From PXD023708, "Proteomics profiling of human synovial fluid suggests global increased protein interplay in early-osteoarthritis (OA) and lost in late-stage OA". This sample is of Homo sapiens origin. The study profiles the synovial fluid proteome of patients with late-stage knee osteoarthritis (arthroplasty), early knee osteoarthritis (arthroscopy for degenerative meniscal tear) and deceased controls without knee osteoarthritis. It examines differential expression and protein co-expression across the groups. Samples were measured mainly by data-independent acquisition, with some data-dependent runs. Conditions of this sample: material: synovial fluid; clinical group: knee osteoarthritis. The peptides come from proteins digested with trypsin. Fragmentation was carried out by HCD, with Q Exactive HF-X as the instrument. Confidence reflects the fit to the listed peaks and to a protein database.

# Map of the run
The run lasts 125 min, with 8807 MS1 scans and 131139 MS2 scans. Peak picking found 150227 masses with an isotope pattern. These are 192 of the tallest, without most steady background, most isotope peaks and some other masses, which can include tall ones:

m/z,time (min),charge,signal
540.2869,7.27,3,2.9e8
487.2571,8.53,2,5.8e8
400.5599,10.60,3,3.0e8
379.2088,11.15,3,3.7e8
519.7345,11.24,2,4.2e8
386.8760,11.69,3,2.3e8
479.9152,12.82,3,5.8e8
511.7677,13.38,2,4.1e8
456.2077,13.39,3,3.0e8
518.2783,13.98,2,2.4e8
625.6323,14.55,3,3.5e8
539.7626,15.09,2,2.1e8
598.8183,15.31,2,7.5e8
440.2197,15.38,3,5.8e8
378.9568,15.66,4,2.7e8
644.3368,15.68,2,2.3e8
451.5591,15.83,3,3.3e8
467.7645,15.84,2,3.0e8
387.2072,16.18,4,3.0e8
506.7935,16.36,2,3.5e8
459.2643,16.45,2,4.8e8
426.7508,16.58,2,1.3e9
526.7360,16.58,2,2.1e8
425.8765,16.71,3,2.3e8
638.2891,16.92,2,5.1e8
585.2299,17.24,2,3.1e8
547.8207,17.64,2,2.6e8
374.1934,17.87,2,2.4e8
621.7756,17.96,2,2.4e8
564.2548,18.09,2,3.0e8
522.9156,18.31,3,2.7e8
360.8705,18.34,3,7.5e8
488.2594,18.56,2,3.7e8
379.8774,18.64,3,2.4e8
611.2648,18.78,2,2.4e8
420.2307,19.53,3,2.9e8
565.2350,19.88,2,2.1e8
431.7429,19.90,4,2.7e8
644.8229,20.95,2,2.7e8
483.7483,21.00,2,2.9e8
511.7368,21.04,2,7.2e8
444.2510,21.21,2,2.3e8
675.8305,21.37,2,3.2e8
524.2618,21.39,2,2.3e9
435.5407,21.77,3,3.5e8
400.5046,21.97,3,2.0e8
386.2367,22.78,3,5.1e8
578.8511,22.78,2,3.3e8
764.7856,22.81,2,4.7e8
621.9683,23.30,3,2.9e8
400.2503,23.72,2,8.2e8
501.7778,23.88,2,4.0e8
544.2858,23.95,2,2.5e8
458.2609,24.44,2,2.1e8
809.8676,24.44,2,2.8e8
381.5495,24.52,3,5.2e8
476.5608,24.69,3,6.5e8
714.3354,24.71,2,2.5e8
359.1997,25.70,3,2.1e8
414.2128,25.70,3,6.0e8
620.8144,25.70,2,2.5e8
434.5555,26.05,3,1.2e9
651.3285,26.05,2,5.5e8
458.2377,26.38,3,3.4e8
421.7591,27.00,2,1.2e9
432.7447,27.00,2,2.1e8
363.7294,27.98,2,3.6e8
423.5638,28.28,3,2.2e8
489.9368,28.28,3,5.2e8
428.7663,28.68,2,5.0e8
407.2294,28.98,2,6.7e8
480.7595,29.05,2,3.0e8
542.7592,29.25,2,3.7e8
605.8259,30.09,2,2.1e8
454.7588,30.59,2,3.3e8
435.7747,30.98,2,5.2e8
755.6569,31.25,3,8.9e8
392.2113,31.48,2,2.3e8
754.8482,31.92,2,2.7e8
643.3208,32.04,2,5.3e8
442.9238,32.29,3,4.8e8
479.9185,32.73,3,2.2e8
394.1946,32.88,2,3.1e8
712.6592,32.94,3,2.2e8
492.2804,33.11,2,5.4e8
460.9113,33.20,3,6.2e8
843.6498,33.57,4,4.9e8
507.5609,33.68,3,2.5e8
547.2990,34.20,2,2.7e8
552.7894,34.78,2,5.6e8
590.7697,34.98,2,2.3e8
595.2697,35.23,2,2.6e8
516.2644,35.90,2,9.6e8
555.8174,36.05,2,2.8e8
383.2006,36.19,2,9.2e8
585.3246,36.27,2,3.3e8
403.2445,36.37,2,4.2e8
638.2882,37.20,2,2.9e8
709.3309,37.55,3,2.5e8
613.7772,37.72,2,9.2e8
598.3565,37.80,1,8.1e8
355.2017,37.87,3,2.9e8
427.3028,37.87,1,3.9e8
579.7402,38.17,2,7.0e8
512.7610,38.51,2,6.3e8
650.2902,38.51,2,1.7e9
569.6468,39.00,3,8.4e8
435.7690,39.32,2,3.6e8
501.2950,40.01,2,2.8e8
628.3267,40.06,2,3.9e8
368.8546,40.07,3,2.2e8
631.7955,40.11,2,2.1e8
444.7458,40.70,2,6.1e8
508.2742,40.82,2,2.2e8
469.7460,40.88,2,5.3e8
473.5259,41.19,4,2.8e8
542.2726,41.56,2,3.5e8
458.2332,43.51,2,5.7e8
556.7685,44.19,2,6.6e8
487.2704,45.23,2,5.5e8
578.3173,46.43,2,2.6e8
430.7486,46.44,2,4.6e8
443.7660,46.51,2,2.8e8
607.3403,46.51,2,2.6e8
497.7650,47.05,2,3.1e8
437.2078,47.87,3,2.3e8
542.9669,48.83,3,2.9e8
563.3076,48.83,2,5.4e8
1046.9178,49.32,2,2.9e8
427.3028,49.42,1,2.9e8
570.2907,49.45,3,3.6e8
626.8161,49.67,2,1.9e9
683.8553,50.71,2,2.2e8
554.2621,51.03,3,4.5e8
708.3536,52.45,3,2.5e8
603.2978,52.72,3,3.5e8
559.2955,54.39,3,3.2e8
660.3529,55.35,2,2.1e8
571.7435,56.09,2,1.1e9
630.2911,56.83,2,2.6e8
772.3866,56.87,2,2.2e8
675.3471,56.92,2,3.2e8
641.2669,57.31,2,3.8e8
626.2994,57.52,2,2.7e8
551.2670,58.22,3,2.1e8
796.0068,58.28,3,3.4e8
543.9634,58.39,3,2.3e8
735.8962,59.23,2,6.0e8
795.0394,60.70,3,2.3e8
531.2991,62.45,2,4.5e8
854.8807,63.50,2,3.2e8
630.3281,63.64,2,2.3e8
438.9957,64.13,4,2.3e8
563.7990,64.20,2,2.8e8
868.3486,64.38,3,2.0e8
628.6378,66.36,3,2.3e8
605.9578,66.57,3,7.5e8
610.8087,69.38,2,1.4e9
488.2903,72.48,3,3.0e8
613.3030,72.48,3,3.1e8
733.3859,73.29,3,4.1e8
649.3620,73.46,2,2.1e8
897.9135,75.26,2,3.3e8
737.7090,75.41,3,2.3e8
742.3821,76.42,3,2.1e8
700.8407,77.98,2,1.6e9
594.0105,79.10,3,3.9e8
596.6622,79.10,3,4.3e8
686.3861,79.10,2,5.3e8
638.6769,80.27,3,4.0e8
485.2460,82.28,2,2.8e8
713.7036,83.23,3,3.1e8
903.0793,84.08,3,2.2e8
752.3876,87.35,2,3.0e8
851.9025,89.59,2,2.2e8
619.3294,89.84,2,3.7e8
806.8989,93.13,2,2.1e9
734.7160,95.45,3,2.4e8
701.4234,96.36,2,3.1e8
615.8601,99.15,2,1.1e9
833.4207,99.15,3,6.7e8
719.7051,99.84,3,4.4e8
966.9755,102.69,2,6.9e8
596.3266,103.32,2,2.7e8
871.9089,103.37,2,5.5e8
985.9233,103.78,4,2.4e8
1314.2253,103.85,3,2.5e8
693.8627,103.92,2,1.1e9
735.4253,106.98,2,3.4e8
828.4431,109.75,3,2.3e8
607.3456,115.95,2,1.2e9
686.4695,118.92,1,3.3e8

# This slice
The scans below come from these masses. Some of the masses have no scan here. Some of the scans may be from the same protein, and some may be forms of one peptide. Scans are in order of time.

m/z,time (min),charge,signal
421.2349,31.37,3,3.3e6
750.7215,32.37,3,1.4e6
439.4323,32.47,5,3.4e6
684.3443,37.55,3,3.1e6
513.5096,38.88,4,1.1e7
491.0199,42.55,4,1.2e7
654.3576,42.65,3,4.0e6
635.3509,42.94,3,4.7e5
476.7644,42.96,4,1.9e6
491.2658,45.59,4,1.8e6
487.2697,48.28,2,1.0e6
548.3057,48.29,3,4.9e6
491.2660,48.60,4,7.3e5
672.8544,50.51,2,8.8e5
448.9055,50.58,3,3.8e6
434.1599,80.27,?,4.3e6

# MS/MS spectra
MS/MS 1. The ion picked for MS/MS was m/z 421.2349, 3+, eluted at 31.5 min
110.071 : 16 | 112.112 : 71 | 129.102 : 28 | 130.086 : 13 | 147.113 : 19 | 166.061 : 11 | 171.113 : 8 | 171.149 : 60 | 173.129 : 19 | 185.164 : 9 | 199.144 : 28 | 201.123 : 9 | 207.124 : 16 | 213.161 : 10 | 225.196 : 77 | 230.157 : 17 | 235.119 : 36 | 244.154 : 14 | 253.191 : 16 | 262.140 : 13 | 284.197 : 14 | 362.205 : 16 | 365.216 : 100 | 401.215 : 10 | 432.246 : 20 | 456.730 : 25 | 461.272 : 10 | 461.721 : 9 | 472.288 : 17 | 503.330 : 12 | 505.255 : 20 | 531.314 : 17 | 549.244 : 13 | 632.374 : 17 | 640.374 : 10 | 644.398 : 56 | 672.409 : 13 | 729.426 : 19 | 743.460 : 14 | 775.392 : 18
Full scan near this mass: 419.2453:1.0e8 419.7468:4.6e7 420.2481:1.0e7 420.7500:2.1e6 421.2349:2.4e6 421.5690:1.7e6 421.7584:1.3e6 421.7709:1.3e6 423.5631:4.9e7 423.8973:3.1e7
Rank 1: [Delta:H(2)C(2)]-LLPHANEVSQK, probability 70%; else something unlisted, probability 30%
Source protein: Apolipoprotein A-IV (APOA4, P06727), if the peptide is right
Fragment ions: 110.07 imm H; 112.11 a1; 129.10 y1-H2O; 130.09 y1-NH3; 147.11 y1; 225.20 a2; 244.15 b4++; 253.19 b2; 362.21 y3; 401.22 b7++; 456.73 y8++; 461.27 y4; 505.26 y9++; 549.24 int(PHANE); 775.39 y7

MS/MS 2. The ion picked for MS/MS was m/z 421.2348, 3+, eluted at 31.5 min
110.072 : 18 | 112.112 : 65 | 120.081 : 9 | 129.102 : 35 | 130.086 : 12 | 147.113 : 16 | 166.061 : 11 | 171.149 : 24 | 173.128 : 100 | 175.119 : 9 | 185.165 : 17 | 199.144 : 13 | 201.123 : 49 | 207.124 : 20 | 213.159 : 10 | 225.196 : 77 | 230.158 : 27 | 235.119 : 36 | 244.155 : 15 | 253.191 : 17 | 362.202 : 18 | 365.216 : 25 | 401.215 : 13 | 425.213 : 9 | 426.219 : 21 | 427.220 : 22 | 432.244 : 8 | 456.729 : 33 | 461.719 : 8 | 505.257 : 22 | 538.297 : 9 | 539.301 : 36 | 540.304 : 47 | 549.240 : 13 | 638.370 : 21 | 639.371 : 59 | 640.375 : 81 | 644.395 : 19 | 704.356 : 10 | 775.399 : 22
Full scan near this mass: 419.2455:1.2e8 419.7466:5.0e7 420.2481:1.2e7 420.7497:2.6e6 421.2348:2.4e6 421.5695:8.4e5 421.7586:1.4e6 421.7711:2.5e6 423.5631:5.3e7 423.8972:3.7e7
Rank 1: [Delta:H(2)C(2)]-LLPHANEVSQK, probability 70%; else something unlisted, probability 30%
Source protein: Apolipoprotein A-IV (APOA4, P06727), if the peptide is right
Fragment ions: 110.07 imm H; 112.11 a1; 129.10 y1-H2O; 130.09 y1-NH3; 147.11 y1; 225.20 a2; 244.16 b4++; 253.19 b2; 362.20 y3; 401.22 b7++; 456.73 y8++; 505.26 y9++; 549.24 int(PHANE); 704.36 y6; 775.40 y7

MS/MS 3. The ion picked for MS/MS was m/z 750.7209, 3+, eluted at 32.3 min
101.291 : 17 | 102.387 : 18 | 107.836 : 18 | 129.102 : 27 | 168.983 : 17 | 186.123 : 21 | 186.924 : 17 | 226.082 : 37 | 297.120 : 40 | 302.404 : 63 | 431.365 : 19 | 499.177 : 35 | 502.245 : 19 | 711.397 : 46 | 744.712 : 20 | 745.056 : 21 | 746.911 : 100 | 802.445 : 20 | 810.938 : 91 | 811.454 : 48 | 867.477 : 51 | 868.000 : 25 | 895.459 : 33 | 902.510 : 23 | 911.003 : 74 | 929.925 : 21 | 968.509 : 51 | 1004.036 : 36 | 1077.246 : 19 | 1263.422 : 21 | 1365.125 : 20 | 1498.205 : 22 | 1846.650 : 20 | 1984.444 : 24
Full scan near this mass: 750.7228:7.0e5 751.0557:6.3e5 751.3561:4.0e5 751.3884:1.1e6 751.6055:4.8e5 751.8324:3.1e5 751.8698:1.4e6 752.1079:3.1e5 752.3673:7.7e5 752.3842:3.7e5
Rank 1: unidentified

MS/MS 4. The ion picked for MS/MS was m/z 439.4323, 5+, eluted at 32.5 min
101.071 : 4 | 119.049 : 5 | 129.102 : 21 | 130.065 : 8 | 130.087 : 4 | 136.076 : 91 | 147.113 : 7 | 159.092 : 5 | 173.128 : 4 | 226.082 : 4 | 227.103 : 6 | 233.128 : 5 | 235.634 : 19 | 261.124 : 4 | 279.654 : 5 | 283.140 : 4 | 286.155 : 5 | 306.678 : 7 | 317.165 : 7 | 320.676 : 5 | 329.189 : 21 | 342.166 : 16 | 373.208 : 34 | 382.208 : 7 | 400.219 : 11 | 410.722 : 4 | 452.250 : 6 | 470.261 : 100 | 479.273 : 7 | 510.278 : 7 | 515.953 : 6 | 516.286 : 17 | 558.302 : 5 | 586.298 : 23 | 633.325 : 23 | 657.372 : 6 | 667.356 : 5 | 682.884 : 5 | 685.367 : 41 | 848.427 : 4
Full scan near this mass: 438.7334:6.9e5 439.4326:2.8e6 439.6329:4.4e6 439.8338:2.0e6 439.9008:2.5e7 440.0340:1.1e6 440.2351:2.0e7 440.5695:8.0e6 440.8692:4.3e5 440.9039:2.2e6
Rank 1: ENADSLQASLRPHADELKAK, probability 60%; else something unlisted, probability 40%
Source protein: Apolipoprotein A-IV (APOA4, P06727), if the peptide is right
Fragment ions: 101.07 imm Q; 129.10 y1-H2O; 130.09 y1-NH3; 147.11 y1; 226.08 b2-H2O; 479.27 y13+++; 682.88 y12++
Likely also present: GDKVWVYPPEK, charge 3, m/z 439.90; its peaks: 373.21 y3; 400.22 b4; 470.26 y4; 586.30 b5; 633.33 y5; 685.37 b6; 848.43 b7

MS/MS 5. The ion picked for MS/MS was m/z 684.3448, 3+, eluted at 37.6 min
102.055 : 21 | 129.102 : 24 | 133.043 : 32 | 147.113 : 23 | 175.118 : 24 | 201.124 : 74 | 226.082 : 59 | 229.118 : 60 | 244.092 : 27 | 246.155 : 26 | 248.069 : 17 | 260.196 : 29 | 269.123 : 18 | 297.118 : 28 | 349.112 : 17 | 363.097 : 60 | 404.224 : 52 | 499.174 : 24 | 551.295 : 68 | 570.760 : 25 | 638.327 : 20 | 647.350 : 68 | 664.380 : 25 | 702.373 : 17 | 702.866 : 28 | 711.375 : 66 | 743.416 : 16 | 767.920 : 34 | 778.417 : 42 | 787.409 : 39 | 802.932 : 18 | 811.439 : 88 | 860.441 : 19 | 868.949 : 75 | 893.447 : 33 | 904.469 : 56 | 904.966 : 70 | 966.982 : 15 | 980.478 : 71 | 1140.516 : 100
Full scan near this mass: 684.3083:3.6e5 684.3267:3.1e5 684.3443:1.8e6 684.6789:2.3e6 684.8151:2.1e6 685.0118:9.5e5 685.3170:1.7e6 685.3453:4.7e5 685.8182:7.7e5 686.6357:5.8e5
Rank 1: ENADSLQASLRPH[Carbamidomethyl]ADELK, probability 30%; else something unlisted, probability 70%
Source protein: Apolipoprotein A-IV (APOA4, P06727), if the peptide is right
Fragment ions: 102.06 a1; 129.10 y1-H2O; 147.11 y1; 201.12 int(SL); 226.08 b2-H2O; 244.09 b2; 260.20 y2; 297.12 b3-H2O; 499.17 b5-H2O; 647.35 y11++; 702.37 y12-H2O++; 702.87 y12-NH3++; 711.38 y12++; 767.92 y13++; 811.44 y14++; 860.44 y15-NH3++; 868.95 y15++; 904.47 y16++; 904.97 y16++ isotope

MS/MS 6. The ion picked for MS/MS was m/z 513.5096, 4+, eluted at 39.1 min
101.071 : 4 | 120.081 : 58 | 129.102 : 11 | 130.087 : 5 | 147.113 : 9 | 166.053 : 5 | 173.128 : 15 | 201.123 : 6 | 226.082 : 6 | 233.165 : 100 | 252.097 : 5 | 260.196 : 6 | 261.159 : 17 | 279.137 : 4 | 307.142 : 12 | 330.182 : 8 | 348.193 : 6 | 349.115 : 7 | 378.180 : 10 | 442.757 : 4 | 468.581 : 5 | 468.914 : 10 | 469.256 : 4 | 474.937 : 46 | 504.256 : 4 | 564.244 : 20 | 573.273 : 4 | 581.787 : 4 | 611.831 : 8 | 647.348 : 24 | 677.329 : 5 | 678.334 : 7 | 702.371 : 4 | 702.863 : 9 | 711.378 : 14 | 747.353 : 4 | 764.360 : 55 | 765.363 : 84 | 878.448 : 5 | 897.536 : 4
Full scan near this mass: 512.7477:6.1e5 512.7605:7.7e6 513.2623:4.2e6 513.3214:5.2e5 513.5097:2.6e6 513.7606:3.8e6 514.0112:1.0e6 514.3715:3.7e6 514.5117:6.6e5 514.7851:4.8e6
Rank 1: ENADSLQASLRPH[Carbamidomethyl]ADELK, probability 30%; else something unlisted, probability 70%
Source protein: Apolipoprotein A-IV (APOA4, P06727), if the peptide is right
Fragment ions: 101.07 imm Q; 129.10 y1-H2O; 130.09 y1-NH3; 147.11 y1; 226.08 b2-H2O; 260.20 y2; 611.83 y10++; 647.35 y11++; 702.37 y12-H2O++; 702.86 y12-NH3++; 711.38 y12++

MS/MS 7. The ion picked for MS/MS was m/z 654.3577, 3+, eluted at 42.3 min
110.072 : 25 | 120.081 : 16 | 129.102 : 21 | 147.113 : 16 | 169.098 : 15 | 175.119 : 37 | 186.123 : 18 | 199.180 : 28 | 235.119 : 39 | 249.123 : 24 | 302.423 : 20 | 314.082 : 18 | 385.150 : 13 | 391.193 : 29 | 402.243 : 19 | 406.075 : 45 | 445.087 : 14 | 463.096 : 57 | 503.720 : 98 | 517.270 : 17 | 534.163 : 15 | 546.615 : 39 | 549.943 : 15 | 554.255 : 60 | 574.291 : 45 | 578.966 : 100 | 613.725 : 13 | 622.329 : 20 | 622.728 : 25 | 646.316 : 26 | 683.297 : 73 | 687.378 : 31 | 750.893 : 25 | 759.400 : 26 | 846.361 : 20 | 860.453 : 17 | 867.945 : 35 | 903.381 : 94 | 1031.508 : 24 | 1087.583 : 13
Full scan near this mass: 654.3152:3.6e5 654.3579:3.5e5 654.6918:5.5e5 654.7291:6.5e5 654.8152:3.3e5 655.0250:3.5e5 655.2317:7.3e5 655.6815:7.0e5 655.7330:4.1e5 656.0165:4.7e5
Rank 1: LLPHANEVSQK[Carbamidomethyl]IGDNLR, probability 70%; else something unlisted, probability 30%
Source protein: Apolipoprotein A-IV (APOA4, P06727), if the peptide is right
Fragment ions: 110.07 imm H; 175.12 y1; 199.18 a2; 402.24 y3; 517.27 y4; 546.62 y14+++; 574.29 y5; 578.97 y15+++; 687.38 y6; 750.89 y13++; 867.95 y15++; 1087.58 y9

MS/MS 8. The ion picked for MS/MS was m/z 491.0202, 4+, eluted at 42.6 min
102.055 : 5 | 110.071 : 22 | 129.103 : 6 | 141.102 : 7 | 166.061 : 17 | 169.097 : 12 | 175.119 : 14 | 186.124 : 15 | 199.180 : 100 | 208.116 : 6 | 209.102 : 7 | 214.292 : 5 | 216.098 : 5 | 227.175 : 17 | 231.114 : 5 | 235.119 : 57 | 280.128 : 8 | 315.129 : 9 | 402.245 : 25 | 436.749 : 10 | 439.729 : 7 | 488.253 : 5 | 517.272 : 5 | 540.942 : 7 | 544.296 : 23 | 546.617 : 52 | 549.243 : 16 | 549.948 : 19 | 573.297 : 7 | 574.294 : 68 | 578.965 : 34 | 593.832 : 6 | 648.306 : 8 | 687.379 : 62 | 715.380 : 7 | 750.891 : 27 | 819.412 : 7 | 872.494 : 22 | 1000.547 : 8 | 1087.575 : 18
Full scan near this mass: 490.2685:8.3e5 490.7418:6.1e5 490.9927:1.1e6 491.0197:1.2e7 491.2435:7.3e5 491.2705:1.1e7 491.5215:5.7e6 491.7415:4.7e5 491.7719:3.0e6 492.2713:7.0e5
Rank 1: LLPHANEVSQK[Carbamidomethyl]IGDNLR, probability 90%
Source protein: Apolipoprotein A-IV (APOA4, P06727)
Fragment ions: 102.06 imm E; 110.07 imm H; 175.12 y1; 199.18 a2; 209.10 int(HA); 216.10 int(SQ); 227.18 b2; 235.12 int(PH); 315.13 int(ANE); 402.25 y3; 436.75 y7++; 517.27 y4; 544.30 y9++; 546.62 y14+++; 549.24 int(PHANE); 574.29 y5; 578.97 y15+++; 593.83 y10++; 648.31 int(PHANEV); 687.38 y6; 715.38 y12++; 750.89 y13++; 819.41 y14++; 872.49 y7; 1000.55 y8; 1087.58 y9

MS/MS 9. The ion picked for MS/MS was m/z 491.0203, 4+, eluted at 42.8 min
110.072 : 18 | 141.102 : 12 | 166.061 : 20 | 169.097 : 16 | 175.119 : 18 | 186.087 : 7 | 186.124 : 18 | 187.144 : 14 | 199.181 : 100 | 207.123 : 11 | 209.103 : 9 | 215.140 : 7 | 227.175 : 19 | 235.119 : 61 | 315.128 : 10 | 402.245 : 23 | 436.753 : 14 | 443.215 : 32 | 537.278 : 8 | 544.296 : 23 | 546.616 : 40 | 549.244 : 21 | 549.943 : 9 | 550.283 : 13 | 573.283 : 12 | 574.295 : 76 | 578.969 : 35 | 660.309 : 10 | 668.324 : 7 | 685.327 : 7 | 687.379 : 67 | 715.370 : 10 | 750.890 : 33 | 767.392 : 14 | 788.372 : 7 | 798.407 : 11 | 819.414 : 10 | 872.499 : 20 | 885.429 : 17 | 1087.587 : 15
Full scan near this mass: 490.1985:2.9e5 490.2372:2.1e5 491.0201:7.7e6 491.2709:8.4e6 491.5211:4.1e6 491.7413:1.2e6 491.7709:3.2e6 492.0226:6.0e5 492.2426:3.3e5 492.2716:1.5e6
The same precursor as scan 8 and at about the same time. Shared peaks include scan 8's y7++, y9, y9++, y12++, y13++, y14++, y14+++ and y15+++.
Rank 1: LLPHANEVSQK[Carbamidomethyl]IGDNLR, probability 90%
Source protein: Apolipoprotein A-IV (APOA4, P06727)
Fragment ions: 110.07 imm H; 175.12 y1; 186.09 int(AN); 199.18 a2; 207.12 int(PH-CO); 209.10 int(HA); 227.18 b2; 235.12 int(PH); 315.13 int(ANE); 402.25 y3; 436.75 y7++; 544.30 y9++; 546.62 y14+++; 549.24 int(PHANE); 574.30 y5; 578.97 y15+++; 687.38 y6; 715.37 y12++; 750.89 y13++; 819.41 y14++; 872.50 y7; 1087.59 y9

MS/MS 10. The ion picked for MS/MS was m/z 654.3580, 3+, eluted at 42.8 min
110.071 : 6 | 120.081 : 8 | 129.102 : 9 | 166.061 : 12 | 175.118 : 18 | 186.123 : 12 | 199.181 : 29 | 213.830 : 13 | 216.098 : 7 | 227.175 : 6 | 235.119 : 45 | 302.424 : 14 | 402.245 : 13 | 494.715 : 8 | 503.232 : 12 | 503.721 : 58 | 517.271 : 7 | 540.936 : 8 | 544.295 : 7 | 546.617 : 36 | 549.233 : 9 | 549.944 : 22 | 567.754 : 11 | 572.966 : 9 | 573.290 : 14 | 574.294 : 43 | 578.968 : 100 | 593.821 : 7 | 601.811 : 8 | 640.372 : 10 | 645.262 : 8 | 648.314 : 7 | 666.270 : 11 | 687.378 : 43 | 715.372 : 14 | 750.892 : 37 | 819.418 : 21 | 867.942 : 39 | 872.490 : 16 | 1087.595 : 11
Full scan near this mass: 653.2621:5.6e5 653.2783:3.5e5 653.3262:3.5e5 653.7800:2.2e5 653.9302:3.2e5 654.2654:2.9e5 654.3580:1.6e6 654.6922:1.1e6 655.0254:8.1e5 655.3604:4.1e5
Same neutral mass as scan 9, in a different charge state and at about the same time. Shared peaks include scan 9's y6, y7, y9++, y12++, y13++, y14++, y14+++ and y15+++.
Rank 1: LLPHANEVSQK[Carbamidomethyl]IGDNLR, probability 90%
Source protein: Apolipoprotein A-IV (APOA4, P06727)
Fragment ions: 110.07 imm H; 175.12 y1; 199.18 a2; 216.10 int(SQ); 227.18 b2; 235.12 int(PH); 402.25 y3; 517.27 y4; 544.30 y9++; 546.62 y14+++; 574.29 y5; 578.97 y15+++; 687.38 y6; 715.37 y12++; 750.89 y13++; 819.42 y14++; 867.94 y15++; 872.49 y7

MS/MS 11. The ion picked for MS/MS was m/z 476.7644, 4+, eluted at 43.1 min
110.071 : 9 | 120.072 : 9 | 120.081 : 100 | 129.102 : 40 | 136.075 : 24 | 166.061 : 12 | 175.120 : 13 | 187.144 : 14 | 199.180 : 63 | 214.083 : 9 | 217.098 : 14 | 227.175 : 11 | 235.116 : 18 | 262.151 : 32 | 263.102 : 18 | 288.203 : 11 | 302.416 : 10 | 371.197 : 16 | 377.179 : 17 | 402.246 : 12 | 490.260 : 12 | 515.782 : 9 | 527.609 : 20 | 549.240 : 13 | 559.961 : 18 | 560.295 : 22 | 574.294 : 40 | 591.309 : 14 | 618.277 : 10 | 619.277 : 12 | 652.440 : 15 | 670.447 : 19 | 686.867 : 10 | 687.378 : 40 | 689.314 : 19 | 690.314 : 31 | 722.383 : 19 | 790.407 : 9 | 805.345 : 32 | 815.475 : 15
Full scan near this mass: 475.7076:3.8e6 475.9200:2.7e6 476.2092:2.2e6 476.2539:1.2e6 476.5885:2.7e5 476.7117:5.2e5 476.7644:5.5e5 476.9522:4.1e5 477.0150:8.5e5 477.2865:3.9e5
Relative to scan 8, the neutral mass is about 57.02 Da lighter. Shared peaks include that scan's b2, y1, y3, y5 and y6. Shifted by that mass, divided by the ion's charge: that scan's y7 to 815.48, y9++ to 515.78, y12++ to 686.87, y13++ to 722.38, y14+++ to 527.61.
Rank 1: LLPHANEVSQKIGDNLR, probability 99%
Source protein: Apolipoprotein A-IV (APOA4, P06727)
Fragment ions: 110.07 imm H; 175.12 y1; 199.18 a2; 227.18 b2; 288.20 y2; 402.25 y3; 515.78 y9++; 527.61 y14+++; 549.24 int(PHANE); 559.96 y15+++; 560.30 y15+++ isotope; 574.29 y5; 686.87 y12++; 687.38 y6; 722.38 y13++; 815.48 y7

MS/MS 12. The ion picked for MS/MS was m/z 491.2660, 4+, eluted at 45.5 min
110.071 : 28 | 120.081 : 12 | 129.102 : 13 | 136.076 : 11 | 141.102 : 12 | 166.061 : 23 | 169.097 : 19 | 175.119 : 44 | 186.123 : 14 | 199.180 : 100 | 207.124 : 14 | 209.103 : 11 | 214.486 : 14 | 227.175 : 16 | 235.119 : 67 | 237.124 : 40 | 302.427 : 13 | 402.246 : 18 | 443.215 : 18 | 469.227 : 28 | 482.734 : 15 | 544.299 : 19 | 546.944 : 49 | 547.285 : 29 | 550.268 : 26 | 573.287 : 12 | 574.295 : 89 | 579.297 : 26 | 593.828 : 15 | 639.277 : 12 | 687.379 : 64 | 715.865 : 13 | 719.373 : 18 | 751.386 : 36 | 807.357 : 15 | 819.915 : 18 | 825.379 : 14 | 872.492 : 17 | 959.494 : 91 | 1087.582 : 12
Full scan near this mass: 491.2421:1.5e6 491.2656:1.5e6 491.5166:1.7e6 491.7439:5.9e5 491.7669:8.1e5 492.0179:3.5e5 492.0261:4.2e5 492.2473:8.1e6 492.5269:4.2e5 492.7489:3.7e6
Against scan 10, this peptide measures about 0.98 Da heavier. Shared peaks include scan 10's b2, y1, y3, y5 and y6. Moved by the same mass, divided by the ion's charge: scan 10's y12++ to 715.87, y13++ to 751.39, y14++ to 819.92, y14+++ to 546.94, y15+++ to 579.30.
Rank 1: LLPHANEVSQK[Carboxymethyl]IGDNLR, probability 65%; else something unlisted, probability 35%
Source protein: Apolipoprotein A-IV (APOA4, P06727), if the peptide is right
Fragment ions: 110.07 imm H; 175.12 y1; 199.18 a2; 207.12 int(PH-CO); 209.10 int(HA); 227.18 b2; 235.12 int(PH); 402.25 y3; 546.94 y14+++; 574.30 y5; 579.30 y15+++; 687.38 y6; 715.87 y12++; 751.39 y13++; 819.92 y14++

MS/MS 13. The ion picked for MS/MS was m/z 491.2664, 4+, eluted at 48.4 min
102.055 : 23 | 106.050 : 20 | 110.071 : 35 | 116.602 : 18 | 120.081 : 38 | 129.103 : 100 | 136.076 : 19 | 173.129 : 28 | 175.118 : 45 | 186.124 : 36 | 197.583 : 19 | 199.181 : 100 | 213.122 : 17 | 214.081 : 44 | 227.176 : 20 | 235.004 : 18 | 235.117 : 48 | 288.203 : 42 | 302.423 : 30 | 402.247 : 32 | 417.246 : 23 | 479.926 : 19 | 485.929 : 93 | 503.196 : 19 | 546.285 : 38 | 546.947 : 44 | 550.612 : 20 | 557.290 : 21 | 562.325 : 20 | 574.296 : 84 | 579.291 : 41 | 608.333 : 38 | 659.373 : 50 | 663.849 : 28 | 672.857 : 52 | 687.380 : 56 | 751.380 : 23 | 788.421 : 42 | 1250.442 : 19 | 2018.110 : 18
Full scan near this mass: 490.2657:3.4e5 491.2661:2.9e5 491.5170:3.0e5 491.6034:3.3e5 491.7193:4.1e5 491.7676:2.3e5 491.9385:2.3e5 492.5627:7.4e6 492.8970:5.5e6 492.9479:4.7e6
Relative to scan 10, the neutral mass is about 0.98 Da heavier. Recurring here: scan 10's b2, y1, y3, y5 and y6. Moved by the same mass, divided by the ion's charge: scan 10's y13++ to 751.38, y14+++ to 546.95, y15+++ to 579.29.
Rank 1: LLPHANEVSQK[Carboxymethyl]IGDNLR, probability 65%; else something unlisted, probability 35%
Source protein: Apolipoprotein A-IV (APOA4, P06727), if the peptide is right
Fragment ions: 102.06 imm E; 110.07 imm H; 175.12 y1; 199.18 a2; 227.18 b2; 288.20 y2; 402.25 y3; 546.95 y14+++; 574.30 y5; 579.29 y15+++; 687.38 y6; 751.38 y13++

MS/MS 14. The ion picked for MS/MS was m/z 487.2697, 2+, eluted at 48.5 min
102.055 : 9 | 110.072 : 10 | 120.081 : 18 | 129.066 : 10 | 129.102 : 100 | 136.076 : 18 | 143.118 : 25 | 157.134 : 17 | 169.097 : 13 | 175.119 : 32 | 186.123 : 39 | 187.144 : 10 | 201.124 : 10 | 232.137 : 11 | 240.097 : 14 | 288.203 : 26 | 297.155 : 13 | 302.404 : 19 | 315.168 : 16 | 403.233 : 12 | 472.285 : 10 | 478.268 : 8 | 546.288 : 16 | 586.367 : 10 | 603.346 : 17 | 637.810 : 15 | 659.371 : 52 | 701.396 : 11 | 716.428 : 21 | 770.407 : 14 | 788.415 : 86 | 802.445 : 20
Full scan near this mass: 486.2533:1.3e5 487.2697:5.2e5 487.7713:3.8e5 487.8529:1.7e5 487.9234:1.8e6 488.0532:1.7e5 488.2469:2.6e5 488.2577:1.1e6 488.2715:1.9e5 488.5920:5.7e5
Rank 1: GKELEELR, probability 99%
Source protein: Apolipoprotein A-IV (APOA4, P06727)
Fragment ions: 102.06 imm E; 169.10 b2-NH3; 175.12 y1; 186.12 b2; 288.20 y2; 297.16 b3-H2O; 315.17 b3; 478.27 parent-H2O++; 546.29 y4; 659.37 y5; 770.41 y6-H2O; 788.42 y6

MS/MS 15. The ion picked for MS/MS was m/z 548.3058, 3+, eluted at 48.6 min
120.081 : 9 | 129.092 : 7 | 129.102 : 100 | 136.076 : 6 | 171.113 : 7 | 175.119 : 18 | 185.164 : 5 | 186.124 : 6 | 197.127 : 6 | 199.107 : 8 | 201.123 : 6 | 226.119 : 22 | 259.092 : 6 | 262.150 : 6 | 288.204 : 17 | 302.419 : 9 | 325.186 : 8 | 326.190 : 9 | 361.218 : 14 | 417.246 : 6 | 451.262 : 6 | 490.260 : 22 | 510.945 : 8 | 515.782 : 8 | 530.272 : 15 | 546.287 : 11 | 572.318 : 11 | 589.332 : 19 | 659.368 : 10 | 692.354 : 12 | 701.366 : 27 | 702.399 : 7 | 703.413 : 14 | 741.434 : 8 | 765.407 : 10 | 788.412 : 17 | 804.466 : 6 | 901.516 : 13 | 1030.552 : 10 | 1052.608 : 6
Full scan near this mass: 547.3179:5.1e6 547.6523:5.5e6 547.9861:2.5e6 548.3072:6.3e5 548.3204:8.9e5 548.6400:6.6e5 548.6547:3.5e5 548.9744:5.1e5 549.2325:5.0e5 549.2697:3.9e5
Against scan 14, this peptide measures about 669.37 Da heavier. The two peak together, so the shorter may have broken off the longer in the ion source. Recurring here: scan 14's y1, y2, y4, y5 and y6.
Rank 1: LKEEIGK[Carbamidomethyl]ELEELR, probability 75%; else something unlisted, probability 25%
Source protein: Apolipoprotein A-IV (APOA4, P06727), if the peptide is right
Fragment ions: 175.12 y1; 288.20 y2; 417.25 y3; 515.78 y8++; 546.29 y4; 572.32 y9++; 659.37 y5; 692.35 y11-H2O++; 701.37 y11++; 765.41 y12++; 788.41 y6; 1030.55 y8

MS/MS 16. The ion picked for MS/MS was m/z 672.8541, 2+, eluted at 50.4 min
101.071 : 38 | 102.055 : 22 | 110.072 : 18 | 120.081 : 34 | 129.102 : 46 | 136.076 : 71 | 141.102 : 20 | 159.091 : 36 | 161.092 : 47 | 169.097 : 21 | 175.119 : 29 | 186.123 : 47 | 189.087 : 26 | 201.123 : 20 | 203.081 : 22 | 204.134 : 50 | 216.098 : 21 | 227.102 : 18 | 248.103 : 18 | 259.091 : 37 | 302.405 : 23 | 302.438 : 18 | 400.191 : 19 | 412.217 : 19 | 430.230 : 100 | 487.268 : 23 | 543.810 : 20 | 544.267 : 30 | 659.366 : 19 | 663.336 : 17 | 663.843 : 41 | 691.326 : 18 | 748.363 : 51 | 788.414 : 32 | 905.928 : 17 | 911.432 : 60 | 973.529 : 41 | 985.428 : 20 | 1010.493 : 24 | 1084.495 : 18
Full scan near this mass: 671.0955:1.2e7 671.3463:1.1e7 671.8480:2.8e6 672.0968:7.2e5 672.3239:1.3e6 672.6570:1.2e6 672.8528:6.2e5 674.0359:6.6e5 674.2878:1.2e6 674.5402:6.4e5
Relative to scan 14, this peptide measures about 371.17 Da heavier. The peaks in common include scan 14's y1, y5 and y6.
Rank 1: EEIGKELEELR, probability 98%
Source protein: Apolipoprotein A-IV (APOA4, P06727)
Fragment ions: 102.06 a1; 175.12 y1; 259.09 b2; 487.27 y8++; 543.81 y9++; 659.37 y5; 663.84 parent-H2O++; 788.41 y6; 911.43 b8-NH3; 973.53 y8

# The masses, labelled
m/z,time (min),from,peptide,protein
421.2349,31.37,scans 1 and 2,[Delta:H(2)C(2)]-LLPHANEVSQK (uncertain),"APOA4, if the peptide is right"
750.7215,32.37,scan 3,unassigned,-
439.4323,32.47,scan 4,ENADSLQASLRPHADELKAK (uncertain),"APOA4, if the peptide is right"
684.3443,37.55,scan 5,ENADSLQASLRPH[Carbamidomethyl]ADELK (only a guess),"APOA4, if the peptide is right"
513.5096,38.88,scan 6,ENADSLQASLRPH[Carbamidomethyl]ADELK (only a guess),"APOA4, if the peptide is right"
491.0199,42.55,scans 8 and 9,LLPHANEVSQK[Carbamidomethyl]IGDNLR,APOA4
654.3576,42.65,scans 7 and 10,LLPHANEVSQK[Carbamidomethyl]IGDNLR,APOA4
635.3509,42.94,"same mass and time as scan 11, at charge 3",LLPHANEVSQKIGDNLR,APOA4
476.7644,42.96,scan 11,LLPHANEVSQKIGDNLR,APOA4
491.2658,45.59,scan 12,LLPHANEVSQK[Carboxymethyl]IGDNLR (uncertain),"APOA4, if the peptide is right"
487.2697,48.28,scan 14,GKELEELR,APOA4
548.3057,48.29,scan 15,LKEEIGK[Carbamidomethyl]ELEELR (uncertain),"APOA4, if the peptide is right"
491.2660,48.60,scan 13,LLPHANEVSQK[Carboxymethyl]IGDNLR (uncertain),"APOA4, if the peptide is right"
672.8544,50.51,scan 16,EEIGKELEELR,APOA4
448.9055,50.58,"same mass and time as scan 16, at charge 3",EEIGKELEELR,APOA4
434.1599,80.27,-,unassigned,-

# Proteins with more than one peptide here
- Scans 8, 9, 10, 11, 14 and 16: 3 peptides of Apolipoprotein A-IV (APOA4, P06727). These scans cover residues 100-110 and 113-129 of its 396 residues. Scans 1, 2, 4, 5, 6, 7, 12, 13 and 15 may belong here too.